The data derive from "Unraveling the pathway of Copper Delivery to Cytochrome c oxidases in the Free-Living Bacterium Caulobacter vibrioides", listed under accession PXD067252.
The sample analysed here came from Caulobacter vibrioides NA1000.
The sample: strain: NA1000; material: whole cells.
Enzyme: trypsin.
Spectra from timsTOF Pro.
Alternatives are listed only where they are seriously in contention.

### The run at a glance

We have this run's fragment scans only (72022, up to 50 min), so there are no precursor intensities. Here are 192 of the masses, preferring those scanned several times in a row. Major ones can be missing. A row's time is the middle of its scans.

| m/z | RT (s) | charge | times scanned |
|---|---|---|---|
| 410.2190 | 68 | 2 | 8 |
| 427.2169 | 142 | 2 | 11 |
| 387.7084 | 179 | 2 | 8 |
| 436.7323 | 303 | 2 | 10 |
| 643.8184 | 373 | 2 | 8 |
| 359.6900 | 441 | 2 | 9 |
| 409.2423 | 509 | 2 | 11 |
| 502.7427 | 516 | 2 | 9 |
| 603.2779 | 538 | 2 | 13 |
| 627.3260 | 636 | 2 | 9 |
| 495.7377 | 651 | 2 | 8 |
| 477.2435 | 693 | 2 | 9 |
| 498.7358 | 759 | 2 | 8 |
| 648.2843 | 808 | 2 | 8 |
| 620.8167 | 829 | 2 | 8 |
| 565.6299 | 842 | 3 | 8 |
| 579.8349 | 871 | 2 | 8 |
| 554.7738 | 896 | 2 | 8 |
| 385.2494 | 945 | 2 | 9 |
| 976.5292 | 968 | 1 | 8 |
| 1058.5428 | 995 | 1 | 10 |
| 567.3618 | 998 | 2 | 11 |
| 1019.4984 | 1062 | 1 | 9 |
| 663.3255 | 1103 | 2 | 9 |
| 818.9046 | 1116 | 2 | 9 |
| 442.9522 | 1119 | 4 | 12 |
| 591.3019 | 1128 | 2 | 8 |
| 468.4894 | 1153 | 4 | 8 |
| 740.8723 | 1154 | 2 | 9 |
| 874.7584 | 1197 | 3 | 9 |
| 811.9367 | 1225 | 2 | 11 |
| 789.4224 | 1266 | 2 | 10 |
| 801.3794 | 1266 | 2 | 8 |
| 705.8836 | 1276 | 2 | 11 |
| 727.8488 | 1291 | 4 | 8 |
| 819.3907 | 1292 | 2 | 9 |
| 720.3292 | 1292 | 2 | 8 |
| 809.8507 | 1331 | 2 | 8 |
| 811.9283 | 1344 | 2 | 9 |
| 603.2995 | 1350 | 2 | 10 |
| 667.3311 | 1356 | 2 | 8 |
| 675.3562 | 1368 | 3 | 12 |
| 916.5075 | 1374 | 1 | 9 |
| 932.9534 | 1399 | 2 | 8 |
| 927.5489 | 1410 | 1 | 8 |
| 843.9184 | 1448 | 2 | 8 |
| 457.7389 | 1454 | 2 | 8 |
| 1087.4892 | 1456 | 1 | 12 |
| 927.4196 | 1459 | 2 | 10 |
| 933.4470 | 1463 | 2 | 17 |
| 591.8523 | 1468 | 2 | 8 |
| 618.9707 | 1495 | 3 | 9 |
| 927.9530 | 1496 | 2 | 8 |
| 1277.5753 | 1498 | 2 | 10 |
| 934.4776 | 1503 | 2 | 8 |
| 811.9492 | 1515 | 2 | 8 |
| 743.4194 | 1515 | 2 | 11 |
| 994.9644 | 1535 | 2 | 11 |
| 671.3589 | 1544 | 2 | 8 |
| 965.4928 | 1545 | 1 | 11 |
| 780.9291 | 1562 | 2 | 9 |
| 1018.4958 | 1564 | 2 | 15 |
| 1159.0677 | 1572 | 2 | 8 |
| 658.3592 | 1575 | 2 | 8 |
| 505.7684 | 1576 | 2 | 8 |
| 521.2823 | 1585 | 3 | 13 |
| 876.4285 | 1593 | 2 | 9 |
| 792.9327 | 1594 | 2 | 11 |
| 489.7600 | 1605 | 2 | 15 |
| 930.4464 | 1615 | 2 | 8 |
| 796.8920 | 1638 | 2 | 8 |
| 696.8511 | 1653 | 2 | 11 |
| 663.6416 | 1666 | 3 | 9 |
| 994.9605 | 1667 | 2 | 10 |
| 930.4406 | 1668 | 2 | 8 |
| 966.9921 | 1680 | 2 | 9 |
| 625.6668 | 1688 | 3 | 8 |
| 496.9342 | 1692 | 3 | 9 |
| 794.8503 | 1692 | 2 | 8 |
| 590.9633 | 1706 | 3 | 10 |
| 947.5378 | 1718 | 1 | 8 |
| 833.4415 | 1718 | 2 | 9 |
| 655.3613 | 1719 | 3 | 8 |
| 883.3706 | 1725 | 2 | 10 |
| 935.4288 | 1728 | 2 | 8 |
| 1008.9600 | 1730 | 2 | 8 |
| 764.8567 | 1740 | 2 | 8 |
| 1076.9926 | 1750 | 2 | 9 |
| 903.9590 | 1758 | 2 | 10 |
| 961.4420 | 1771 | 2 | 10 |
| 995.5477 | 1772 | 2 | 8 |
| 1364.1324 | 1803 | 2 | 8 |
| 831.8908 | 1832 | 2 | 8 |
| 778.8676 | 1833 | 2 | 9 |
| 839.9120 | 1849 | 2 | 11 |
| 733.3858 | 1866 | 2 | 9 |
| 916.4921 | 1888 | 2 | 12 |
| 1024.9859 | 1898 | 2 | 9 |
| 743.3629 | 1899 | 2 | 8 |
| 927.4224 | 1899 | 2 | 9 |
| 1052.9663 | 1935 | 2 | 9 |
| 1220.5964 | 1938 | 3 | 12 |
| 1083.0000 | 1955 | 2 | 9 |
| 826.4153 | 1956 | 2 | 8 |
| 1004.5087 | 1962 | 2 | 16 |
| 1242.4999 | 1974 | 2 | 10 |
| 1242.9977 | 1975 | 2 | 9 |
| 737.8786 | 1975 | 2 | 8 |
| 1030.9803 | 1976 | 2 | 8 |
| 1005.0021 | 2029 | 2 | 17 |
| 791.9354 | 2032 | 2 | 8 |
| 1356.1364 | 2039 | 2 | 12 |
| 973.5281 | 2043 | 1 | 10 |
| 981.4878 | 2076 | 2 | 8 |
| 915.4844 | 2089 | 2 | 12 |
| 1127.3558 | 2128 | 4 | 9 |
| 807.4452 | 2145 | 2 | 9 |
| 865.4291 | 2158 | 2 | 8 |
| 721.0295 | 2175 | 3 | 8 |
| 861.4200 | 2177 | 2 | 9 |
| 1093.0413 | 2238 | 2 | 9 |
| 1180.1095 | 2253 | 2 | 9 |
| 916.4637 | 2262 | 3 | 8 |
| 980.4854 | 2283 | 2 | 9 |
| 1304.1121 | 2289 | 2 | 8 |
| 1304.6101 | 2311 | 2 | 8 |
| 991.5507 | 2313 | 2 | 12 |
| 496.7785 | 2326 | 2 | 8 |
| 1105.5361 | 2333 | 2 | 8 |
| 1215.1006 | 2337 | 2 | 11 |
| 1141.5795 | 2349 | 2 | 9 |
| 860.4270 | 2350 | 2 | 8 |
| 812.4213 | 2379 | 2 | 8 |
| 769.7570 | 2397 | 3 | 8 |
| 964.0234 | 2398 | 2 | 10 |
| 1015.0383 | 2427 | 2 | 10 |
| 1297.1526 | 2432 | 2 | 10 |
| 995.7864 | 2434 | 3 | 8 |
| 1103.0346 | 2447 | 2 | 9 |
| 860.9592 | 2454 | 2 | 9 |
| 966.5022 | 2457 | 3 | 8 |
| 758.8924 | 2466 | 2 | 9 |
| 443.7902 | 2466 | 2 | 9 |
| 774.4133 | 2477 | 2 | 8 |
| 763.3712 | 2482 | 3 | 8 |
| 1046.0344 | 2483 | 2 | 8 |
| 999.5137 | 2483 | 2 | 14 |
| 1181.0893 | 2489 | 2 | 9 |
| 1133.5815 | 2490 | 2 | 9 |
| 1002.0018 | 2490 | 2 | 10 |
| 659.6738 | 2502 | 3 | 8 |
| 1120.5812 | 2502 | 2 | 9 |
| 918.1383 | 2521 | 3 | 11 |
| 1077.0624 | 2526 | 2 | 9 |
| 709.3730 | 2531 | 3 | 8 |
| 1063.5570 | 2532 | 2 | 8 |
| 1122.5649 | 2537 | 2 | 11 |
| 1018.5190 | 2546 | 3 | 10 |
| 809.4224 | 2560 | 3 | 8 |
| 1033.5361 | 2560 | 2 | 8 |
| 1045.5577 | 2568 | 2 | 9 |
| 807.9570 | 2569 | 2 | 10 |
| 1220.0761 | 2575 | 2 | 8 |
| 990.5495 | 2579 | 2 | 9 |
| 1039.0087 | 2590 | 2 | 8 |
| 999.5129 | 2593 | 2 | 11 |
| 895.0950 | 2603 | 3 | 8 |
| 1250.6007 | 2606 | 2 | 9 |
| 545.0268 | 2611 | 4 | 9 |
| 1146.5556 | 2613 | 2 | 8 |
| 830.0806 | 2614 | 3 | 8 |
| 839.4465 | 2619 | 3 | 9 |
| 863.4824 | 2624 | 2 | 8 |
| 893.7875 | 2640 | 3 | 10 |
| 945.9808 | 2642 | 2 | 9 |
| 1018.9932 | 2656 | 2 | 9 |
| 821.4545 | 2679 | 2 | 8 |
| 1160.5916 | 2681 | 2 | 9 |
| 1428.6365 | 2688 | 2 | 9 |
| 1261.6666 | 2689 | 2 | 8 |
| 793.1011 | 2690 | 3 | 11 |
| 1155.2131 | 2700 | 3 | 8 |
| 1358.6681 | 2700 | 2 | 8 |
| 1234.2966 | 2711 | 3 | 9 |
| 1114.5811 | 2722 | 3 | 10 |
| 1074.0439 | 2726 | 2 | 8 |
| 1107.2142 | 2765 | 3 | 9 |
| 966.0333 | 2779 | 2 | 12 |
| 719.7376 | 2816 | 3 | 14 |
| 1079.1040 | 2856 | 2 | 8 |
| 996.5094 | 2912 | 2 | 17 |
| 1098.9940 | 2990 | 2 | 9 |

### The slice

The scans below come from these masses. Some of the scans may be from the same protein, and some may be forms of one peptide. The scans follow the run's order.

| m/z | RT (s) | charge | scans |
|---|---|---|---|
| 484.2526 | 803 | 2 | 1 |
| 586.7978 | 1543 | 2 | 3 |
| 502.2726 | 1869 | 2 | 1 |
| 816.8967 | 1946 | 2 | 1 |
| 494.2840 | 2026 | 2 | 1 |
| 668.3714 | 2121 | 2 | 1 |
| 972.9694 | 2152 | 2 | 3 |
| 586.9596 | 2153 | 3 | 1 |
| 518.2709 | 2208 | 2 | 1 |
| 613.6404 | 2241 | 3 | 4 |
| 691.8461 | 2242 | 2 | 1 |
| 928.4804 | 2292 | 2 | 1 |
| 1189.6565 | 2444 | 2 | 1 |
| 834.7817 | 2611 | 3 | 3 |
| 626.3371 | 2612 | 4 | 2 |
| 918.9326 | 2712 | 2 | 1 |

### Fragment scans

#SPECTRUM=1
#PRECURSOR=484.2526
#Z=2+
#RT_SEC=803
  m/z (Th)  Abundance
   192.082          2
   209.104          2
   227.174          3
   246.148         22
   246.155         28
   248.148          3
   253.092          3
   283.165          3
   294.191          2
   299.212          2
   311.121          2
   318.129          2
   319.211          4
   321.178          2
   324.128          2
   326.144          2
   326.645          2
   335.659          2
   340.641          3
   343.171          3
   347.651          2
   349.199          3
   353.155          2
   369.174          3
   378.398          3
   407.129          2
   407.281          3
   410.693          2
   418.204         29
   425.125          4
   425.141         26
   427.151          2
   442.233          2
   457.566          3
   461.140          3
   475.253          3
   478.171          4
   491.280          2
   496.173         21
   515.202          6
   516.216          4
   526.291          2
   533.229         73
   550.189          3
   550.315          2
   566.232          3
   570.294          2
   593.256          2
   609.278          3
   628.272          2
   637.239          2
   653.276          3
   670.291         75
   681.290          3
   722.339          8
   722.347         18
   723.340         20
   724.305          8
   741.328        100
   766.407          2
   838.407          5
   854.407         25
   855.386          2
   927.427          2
What each peak is: 209.10 = AH internal, 227.17 = b2, 246.16 = y2, 253.09 = HD internal, 324.13 = AHD internal, 326.65 = y6-H2O++, 343.17 = y3-H2O, 418.20 = y4, 425.14 = HDGD internal, 475.25 = precursor-H2O++, 533.23 = y5, 670.29 = y6, 722.35 = b7, 724.31 = y7-NH3, 741.33 = y7, 854.41 = y8
ID: LLAHDGDAR (confidence 99%)

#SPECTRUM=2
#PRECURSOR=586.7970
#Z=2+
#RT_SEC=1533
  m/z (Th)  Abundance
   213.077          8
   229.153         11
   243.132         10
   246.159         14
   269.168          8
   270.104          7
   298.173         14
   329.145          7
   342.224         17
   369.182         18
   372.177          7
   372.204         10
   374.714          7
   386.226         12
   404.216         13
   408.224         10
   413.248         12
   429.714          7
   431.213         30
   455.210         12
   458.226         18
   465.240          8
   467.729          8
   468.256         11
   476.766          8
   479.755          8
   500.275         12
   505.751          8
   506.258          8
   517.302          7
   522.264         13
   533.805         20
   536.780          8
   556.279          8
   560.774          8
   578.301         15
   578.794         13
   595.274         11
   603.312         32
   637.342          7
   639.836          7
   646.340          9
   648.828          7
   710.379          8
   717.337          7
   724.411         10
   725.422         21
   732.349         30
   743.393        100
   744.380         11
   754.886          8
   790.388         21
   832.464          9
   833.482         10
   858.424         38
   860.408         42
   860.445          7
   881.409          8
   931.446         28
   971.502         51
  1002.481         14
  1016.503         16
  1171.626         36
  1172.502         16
What each peak is: 246.16 = y2, 603.31 = y5, 732.35 = y6, 860.41 = y8, 931.45 = y9, 1002.48 = y10
ID: GLAAGAEEIDAR (confidence 99%)
Likely co-fragmented peptide: TTLDPELQEK (2+), giving 404.22 = y3, 431.21 = b4, 646.34 = y5, 743.39 = y6, 858.42 = y7, 971.50 = y8

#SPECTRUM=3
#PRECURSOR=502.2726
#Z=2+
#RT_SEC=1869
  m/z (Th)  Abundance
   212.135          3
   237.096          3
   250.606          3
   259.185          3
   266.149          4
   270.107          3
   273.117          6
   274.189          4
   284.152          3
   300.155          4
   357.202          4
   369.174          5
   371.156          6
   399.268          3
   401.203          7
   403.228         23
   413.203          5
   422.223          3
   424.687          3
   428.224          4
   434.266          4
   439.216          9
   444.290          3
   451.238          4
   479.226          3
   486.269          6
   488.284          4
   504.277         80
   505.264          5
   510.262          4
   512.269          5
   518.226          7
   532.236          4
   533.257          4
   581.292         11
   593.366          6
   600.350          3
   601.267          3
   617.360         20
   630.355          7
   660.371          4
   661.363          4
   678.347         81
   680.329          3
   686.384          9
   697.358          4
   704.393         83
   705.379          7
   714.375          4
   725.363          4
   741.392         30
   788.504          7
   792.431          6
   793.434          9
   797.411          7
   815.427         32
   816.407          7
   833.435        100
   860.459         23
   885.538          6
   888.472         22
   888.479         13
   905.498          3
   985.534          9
What each peak is: 273.12 = y2-NH3, 300.16 = b3, 369.17 = b4-H2O, 403.23 = y3, 486.27 = y4-H2O, 504.28 = y4, 617.36 = y5, 686.38 = y6-H2O, 704.39 = y6, 815.43 = y7-H2O, 816.41 = y7-NH3, 833.44 = y7
ID: GIESITLDR (confidence 99%)
Likely co-fragmented peptide: LPLPAAYEK (2+), giving 439.22 = y3, 581.29 = y5, 678.35 = y6, 888.48 = y8

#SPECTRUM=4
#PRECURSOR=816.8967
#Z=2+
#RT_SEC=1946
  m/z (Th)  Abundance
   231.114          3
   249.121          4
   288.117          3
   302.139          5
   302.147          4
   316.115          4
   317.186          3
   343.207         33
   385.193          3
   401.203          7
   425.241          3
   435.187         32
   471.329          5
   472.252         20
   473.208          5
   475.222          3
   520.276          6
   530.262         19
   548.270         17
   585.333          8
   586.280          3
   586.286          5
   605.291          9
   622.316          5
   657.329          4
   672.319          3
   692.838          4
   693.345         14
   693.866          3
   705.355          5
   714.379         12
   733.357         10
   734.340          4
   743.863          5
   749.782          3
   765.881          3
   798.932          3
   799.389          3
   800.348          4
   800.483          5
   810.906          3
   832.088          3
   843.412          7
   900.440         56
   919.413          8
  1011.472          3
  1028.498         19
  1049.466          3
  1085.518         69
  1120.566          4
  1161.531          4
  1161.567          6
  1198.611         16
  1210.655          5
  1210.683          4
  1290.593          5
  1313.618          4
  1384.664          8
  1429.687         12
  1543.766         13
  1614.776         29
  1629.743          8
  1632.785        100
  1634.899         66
What each peak is: 231.11 = b2-H2O, 249.12 = b2, 288.12 = TAD internal, 302.15 = b3-H2O, 316.12 = GEE internal, 343.21 = y3, 401.20 = TADL internal, 435.19 = b4, 472.25 = y4, 520.28 = a5, 530.26 = b5-H2O, 548.27 = b5, 585.33 = y5, 605.29 = b6, 657.33 = y12++, 692.84 = y13++, 705.36 = a7, 714.38 = y6, 733.36 = b7, 843.41 = y7, 900.44 = y8, 919.41 = b9, 1011.47 = y9-NH3, 1028.50 = y9, 1085.52 = y10, 1161.53 = b11, 1198.61 = y11, 1290.59 = b12, 1313.62 = y12, 1384.66 = y13, 1632.79 = precursor
ID: FTADLGQGEEIEPAR (confidence 99%)

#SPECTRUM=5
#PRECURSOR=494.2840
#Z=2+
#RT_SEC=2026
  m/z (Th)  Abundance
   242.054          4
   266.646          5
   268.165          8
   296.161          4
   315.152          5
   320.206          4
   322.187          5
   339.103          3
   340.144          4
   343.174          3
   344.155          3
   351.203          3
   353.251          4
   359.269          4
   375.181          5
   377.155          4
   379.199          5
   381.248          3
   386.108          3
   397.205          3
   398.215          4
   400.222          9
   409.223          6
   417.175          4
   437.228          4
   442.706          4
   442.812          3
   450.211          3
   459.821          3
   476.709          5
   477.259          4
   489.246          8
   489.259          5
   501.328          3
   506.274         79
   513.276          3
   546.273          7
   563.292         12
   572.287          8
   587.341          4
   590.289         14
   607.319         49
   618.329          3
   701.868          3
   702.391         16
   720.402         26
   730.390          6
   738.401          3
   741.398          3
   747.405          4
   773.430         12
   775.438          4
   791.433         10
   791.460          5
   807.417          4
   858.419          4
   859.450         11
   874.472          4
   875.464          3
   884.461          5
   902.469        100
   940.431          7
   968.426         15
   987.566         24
What each peak is: 268.17 = b3, 353.25 = a4, 381.25 = b4, 489.25 = y4-NH3, 506.27 = y4, 590.29 = y5-NH3, 607.32 = y5, 702.39 = y6-H2O, 720.40 = y6, 874.47 = y8, 987.57 = precursor
ID: IPGLTM[+15.9949]IAR (confidence 45%); alternatively IPLGTM[+15.9949]IAR (confidence 15%); alternatively something unlisted (confidence 40%)
Two adjacent residues could be the other way round.

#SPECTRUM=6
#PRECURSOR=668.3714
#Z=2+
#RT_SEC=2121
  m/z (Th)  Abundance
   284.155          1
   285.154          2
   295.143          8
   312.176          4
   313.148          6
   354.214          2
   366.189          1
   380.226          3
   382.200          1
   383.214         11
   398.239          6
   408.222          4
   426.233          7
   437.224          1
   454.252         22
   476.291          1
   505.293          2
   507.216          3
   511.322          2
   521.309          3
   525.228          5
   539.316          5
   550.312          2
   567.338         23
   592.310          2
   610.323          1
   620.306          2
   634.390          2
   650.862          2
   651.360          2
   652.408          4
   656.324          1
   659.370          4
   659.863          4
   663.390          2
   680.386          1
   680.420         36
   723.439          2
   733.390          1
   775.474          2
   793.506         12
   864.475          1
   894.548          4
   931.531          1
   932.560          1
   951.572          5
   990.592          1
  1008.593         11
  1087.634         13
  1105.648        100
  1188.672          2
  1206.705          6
What each peak is: 312.18 = y2, 313.15 = TPGG internal, 366.19 = y3-NH3, 383.21 = y3, 426.23 = PGGTI internal, 437.22 = y4-NH3, 454.25 = y4, 476.29 = y9++, 525.23 = b6-H2O, 539.32 = PGGTIL internal, 550.31 = y5-NH3, 567.34 = y5, 656.32 = b7, 659.37 = precursor-H2O++, 659.86 = precursor-NH3++, 663.39 = y6-NH3, 680.42 = y6, 793.51 = y7, 864.48 = b9-H2O, 894.55 = y8, 951.57 = y9, 990.59 = y10-H2O, 1008.59 = y10, 1087.63 = y11-H2O, 1105.65 = y11, 1188.67 = y12-H2O, 1206.71 = y12
ID: ETPGGTILLAAHR (confidence 99%)

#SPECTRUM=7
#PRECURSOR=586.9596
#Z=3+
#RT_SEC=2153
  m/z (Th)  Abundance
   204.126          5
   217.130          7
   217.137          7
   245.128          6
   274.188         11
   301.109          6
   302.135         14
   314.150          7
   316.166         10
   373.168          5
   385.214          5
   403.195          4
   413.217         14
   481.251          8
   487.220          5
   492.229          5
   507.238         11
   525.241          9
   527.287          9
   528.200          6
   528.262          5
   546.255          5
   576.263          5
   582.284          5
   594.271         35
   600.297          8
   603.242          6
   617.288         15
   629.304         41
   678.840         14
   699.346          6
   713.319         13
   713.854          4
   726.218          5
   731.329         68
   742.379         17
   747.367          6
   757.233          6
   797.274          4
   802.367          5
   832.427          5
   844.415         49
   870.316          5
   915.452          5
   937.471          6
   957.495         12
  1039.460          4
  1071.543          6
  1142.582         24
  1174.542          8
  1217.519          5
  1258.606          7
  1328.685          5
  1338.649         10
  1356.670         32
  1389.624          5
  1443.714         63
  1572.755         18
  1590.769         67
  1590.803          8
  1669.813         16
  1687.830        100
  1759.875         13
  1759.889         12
What each peak is: 245.13 = PF internal, 302.14 = SVD internal, 316.17 = b3, 373.17 = SVDA internal, 403.20 = b4, 507.24 = y5, 546.26 = PFSVD internal, 576.26 = y6-H2O, 594.27 = y6, 617.29 = b6, 629.30 = y12++, 678.84 = y13++, 713.32 = y7-H2O, 713.85 = b14++, 731.33 = y7, 802.37 = b8, 844.42 = y8, 915.45 = b9, 957.50 = y9, 1071.54 = y10, 1142.58 = y11, 1338.65 = y13-H2O, 1356.67 = y13, 1443.71 = y14, 1572.76 = y15-H2O, 1590.77 = y15, 1669.81 = y16-H2O, 1687.83 = y16
ID: APFSVDANLLHSSSEGK (confidence 99%)

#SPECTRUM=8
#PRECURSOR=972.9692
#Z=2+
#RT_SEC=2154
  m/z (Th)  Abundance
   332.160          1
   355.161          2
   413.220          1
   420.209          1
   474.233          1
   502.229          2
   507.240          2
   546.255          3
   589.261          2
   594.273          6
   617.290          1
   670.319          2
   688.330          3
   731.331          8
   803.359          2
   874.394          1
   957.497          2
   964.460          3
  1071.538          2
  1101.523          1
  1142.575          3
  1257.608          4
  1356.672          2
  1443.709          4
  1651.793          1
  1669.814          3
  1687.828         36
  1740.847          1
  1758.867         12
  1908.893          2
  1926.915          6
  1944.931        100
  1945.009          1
Compared with scan 7, this peptide measures about 186.07 Da heavier. The peaks in common include that scan's y6, y7, y9, y10, y11, y13, y14 and y16. Moved by the same mass: that scan's b3 to 502.23 (b5 here), b4 to 589.26 (b6 here), b6 to 803.36 (b8 here), b9 to 1101.52 (b11 here).
What each peak is: 332.16 = PFS internal, 355.16 = b4, 420.21 = y4, 474.23 = a5, 502.23 = b5, 507.24 = y5, 546.26 = PFSVD internal, 589.26 = b6, 594.27 = y6, 617.29 = PFSVDA internal, 670.32 = b7-H2O, 688.33 = b7, 731.33 = y7, 803.36 = b8, 874.39 = b9, 957.50 = y9, 964.46 = precursor-NH3++, 1071.54 = y10, 1101.52 = b11, 1142.58 = y11, 1257.61 = y12, 1356.67 = y13, 1443.71 = y14, 1669.81 = y16-H2O, 1687.83 = y16, 1740.85 = y17-H2O, 1758.87 = y17, 1944.93 = precursor
ID: GEAPFSVDANLLHSSSEGK (confidence 99%)

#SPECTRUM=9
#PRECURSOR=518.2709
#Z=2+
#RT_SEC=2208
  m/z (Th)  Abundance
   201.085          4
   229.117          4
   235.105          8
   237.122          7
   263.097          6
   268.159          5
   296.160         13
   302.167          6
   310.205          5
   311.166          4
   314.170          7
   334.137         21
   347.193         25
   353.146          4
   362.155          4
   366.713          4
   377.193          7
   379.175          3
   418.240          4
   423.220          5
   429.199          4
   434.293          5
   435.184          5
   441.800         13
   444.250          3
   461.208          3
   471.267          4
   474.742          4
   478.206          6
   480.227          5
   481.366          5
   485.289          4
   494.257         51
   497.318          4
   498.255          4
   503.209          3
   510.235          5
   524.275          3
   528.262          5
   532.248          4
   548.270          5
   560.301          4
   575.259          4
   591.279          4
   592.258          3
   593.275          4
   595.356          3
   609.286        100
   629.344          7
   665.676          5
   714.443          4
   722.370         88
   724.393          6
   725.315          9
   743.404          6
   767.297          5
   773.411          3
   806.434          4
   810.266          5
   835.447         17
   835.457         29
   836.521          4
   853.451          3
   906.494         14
What each peak is: 201.09 = b2, 229.12 = LD internal, 296.16 = b3-H2O, 314.17 = b3, 334.14 = DFA internal, 347.19 = y3, 494.26 = y4, 524.28 = b5-H2O, 591.28 = y5-H2O, 592.26 = y5-NH3, 609.29 = y5, 722.37 = y6, 835.46 = y7, 906.49 = y8
ID: EALLDFAEK (confidence 99%)

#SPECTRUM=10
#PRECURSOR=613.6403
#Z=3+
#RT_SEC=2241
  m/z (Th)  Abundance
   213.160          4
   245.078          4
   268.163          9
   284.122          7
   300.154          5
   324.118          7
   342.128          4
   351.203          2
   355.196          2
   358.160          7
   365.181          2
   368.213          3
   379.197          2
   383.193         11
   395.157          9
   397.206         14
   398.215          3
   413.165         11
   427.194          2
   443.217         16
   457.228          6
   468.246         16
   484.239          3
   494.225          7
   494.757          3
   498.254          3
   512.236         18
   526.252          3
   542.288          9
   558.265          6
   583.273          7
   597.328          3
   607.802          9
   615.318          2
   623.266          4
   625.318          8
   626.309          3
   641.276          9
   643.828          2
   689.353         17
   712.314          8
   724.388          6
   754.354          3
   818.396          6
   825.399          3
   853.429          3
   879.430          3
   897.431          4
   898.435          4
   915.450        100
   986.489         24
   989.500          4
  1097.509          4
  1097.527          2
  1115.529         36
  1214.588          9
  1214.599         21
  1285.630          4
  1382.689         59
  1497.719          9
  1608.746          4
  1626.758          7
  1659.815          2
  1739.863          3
What each peak is: 213.16 = b2, 245.08 = ED internal, 268.16 = PAV internal, 284.12 = DPA internal, 300.15 = AVE internal, 324.12 = EDP-H2O internal, 342.13 = EDP internal, 358.16 = LED internal, 383.19 = DPAV internal, 397.21 = PAVE internal, 413.17 = EDPA internal, 443.22 = y3, 457.23 = b4, 468.25 = PAVEA internal, 542.29 = y4, 558.27 = y9++, 597.33 = a6, 607.80 = y10++, 625.32 = b6, 689.35 = y5, 724.39 = b7, 818.40 = y6, 853.43 = b8, 897.43 = y7-H2O, 898.44 = y7-H2O iso1, 915.45 = y7, 986.49 = y8, 1097.53 = y9-H2O, 1115.53 = y9, 1214.60 = y10, 1285.63 = y11, 1382.69 = y12, 1497.72 = y13, 1608.75 = y14-H2O, 1626.76 = y14
ID: VLEDPAVEAPEFVHMR (confidence 99%)

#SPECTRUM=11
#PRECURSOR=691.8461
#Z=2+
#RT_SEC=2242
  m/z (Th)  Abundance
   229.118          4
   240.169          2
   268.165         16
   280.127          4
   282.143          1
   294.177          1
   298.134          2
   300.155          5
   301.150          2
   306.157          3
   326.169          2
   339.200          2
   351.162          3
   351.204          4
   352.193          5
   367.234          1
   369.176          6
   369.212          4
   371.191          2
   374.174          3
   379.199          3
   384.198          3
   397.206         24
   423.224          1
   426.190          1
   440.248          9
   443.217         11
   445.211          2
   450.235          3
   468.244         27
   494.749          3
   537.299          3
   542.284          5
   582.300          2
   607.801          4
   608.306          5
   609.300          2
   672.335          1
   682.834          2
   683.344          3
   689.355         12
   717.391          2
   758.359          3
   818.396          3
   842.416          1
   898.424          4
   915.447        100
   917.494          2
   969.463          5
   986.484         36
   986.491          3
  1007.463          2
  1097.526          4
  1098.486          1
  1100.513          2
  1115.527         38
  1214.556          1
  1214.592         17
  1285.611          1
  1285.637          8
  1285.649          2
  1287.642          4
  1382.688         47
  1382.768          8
Relative to scan 10, the neutral mass is about 456.22 Da lighter. The peaks in common include scan 10's y5, y6, y7, y8, y9, y10, y10++ and y11. Moved by the same mass: scan 10's b7 to 268.17 (b3 here), b8 to 397.21 (b4 here).
What each peak is: 229.12 = VE internal, 240.17 = a3, 268.17 = b3, 282.14 = AVE-H2O internal, 300.16 = AVE internal, 306.16 = y2, 369.21 = a4, 371.19 = AVEA internal, 379.20 = b4-H2O, 384.20 = FVH internal, 397.21 = b4, 426.19 = y3-NH3, 440.25 = a5, 443.22 = y3, 450.24 = b5-H2O, 468.24 = b5, 542.28 = y4, 607.80 = y10++, 608.31 = y10++ iso1, 682.83 = precursor-H2O++, 689.36 = y5, 818.40 = y6, 898.42 = y7-NH3, 915.45 = y7, 969.46 = y8-NH3, 986.49 = y8, 1097.53 = y9-H2O, 1115.53 = y9, 1214.59 = y10, 1285.64 = y11, 1382.69 = precursor
ID: PAVEAPEFVHMR (confidence 99%)

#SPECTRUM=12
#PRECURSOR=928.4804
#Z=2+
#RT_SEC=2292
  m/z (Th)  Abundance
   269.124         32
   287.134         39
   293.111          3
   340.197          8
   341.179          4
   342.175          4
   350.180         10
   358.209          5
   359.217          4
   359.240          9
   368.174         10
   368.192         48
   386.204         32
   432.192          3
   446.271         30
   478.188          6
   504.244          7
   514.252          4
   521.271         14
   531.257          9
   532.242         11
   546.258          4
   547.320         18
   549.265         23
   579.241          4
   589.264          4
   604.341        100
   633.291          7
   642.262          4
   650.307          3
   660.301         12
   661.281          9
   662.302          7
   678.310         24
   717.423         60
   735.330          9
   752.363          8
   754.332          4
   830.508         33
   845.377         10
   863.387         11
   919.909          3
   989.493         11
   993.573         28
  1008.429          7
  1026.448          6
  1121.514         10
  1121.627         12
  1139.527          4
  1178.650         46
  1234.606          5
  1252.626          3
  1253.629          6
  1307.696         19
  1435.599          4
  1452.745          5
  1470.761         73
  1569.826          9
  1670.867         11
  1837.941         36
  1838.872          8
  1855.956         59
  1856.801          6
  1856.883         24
What each peak is: 269.12 = b3-H2O, 287.13 = b3, 293.11 = YE internal, 358.21 = a4, 359.24 = y3, 368.19 = b4-H2O, 386.20 = b4, 446.27 = y4, 521.27 = a5, 531.26 = b5-H2O, 532.24 = b5-NH3, 547.32 = y5, 549.27 = b5, 604.34 = y6, 660.30 = b6-H2O, 661.28 = b6-NH3, 678.31 = b6, 717.42 = y7, 735.33 = b7, 830.51 = y8, 845.38 = b8-H2O, 863.39 = b8, 993.57 = y9, 1008.43 = b9-H2O, 1026.45 = b9, 1121.51 = b10-H2O, 1121.63 = y10, 1139.53 = b10, 1178.65 = y11, 1234.61 = b11-H2O, 1252.63 = b11, 1307.70 = y12, 1452.75 = y13-H2O, 1470.76 = y13, 1569.83 = y14, 1670.87 = y15, 1855.96 = precursor
ID: ANTVYEGQYLLGTSIAR (confidence 99%)

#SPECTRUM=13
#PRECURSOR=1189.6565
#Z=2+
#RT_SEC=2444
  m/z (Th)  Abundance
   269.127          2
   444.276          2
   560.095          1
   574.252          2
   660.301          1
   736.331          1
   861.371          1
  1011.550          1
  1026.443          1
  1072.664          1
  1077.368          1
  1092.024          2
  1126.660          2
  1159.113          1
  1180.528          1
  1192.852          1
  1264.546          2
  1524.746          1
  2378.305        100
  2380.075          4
What each peak is: 269.13 = b3-H2O, 660.30 = b6-H2O, 1026.44 = b9, 2378.31 = precursor
ID: ANTVYEGQYLLGTSIARPLIAK (confidence 60%); alternatively something unlisted (confidence 40%)

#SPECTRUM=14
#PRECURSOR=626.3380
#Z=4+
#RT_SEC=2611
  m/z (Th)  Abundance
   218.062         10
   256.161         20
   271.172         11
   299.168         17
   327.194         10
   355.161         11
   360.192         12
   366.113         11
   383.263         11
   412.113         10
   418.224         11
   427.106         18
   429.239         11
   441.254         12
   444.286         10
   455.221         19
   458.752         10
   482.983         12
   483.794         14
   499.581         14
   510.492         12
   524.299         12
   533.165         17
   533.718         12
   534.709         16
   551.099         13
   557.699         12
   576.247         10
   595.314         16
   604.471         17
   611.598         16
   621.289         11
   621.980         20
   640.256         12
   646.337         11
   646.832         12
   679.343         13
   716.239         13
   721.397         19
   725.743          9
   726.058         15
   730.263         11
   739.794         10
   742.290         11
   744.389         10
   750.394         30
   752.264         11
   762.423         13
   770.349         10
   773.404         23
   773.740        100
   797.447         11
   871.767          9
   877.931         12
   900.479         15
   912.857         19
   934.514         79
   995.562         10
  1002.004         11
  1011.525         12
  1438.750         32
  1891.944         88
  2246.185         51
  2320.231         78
What each peak is: 256.16 = b3, 418.22 = y6++, 458.75 = y7-H2O++, 524.30 = b11-NH3++, 646.34 = y10++, 679.34 = y5, 726.06 = y18+++, 773.40 = y20+++, 934.51 = y7, 1002.00 = y16-NH3++, 1438.75 = y11, 1891.94 = y15
ID: ALAAGVKPENIFIEDVREEFVR (confidence 90%)

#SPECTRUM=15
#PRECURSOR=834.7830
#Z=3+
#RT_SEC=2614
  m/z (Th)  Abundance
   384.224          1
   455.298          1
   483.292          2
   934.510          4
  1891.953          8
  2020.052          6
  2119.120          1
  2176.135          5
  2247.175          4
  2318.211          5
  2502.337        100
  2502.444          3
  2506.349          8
What each peak is: 384.22 = b5, 455.30 = a6, 483.29 = b6, 934.51 = y7, 1891.95 = y15, 2020.05 = y16, 2119.12 = y17, 2176.14 = y18, 2247.18 = y19, 2318.21 = y20, 2502.34 = precursor
ID: ALAAGVKPENIFIEDVREEFVR (confidence 90%)

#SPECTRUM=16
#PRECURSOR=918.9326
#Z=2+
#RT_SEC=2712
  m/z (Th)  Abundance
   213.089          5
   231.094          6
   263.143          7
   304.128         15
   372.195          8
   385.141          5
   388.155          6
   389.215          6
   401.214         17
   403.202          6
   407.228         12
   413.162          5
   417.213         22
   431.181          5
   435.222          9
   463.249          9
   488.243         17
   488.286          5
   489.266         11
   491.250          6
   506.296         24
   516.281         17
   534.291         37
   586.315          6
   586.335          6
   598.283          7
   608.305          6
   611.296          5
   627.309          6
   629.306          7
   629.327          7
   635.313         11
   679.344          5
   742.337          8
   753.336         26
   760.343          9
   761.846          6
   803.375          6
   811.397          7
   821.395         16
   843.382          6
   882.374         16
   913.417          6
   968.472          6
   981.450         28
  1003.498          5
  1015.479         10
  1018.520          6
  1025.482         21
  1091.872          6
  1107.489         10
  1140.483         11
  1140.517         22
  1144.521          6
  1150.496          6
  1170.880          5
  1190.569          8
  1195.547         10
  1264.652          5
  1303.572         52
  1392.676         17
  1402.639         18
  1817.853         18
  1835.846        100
What each peak is: 304.13 = b3-H2O, 401.21 = y3, 407.23 = a4, 417.21 = b4-H2O, 435.22 = b4, 488.24 = y4, 491.25 = LVYN[+0.9840] internal, 506.30 = a5, 516.28 = b5-H2O, 534.29 = b5, 635.31 = y5, 679.34 = b6-H2O, 803.38 = y6-H2O, 821.40 = y6, 1025.48 = y8, 1140.52 = y9, 1303.57 = y10, 1402.64 = y11
ID: YASLVYN[+0.9840]GFWFSPER (confidence 99%)

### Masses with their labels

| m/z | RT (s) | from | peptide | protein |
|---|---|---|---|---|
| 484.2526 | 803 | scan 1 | LLAHDGDAR | D-aminoacylase (A0A0H3CDF8) |
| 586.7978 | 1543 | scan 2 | GLAAGAEEIDAR | D-aminoacylase (A0A0H3CDF8) |
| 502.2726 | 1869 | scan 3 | GIESITLDR | argG |
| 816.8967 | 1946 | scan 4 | FTADLGQGEEIEPAR | argG |
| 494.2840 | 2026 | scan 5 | IPGLTM[+15.9949]IAR (only a guess) | - |
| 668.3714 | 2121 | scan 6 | ETPGGTILLAAHR | argG |
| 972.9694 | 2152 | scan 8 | GEAPFSVDANLLHSSSEGK | argG |
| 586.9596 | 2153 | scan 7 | APFSVDANLLHSSSEGK | argG |
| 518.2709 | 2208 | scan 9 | EALLDFAEK | argG |
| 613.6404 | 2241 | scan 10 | VLEDPAVEAPEFVHMR | argG |
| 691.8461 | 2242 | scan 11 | PAVEAPEFVHMR | argG |
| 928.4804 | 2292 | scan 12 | ANTVYEGQYLLGTSIAR | argG |
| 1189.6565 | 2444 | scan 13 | ANTVYEGQYLLGTSIARPLIAK (uncertain) | argG, if the peptide is right |
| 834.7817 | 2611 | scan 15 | ALAAGVKPENIFIEDVREEFVR | argG |
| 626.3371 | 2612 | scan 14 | ALAAGVKPENIFIEDVREEFVR | argG |
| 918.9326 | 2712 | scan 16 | YASLVYN[+0.9840]GFWFSPER | argG |

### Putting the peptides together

- Scans 1 and 2: 2 peptides of D-aminoacylase (CCNA_03573, A0A0H3CDF8). These scans cover residues 41-52 and 348-356 of its 581 residues.
- Scans 3, 4, 6, 7, 8, 9, 10, 11, 12, 14, 15 and 16: 11 peptides of Argininosuccinate synthase (argG, B8GXL9). These scans cover residues 37-51, 54-75, 84-100, 159-167, 178-212, 281-302 and 315-329 of its 408 residues. Scan 13 may belong here too.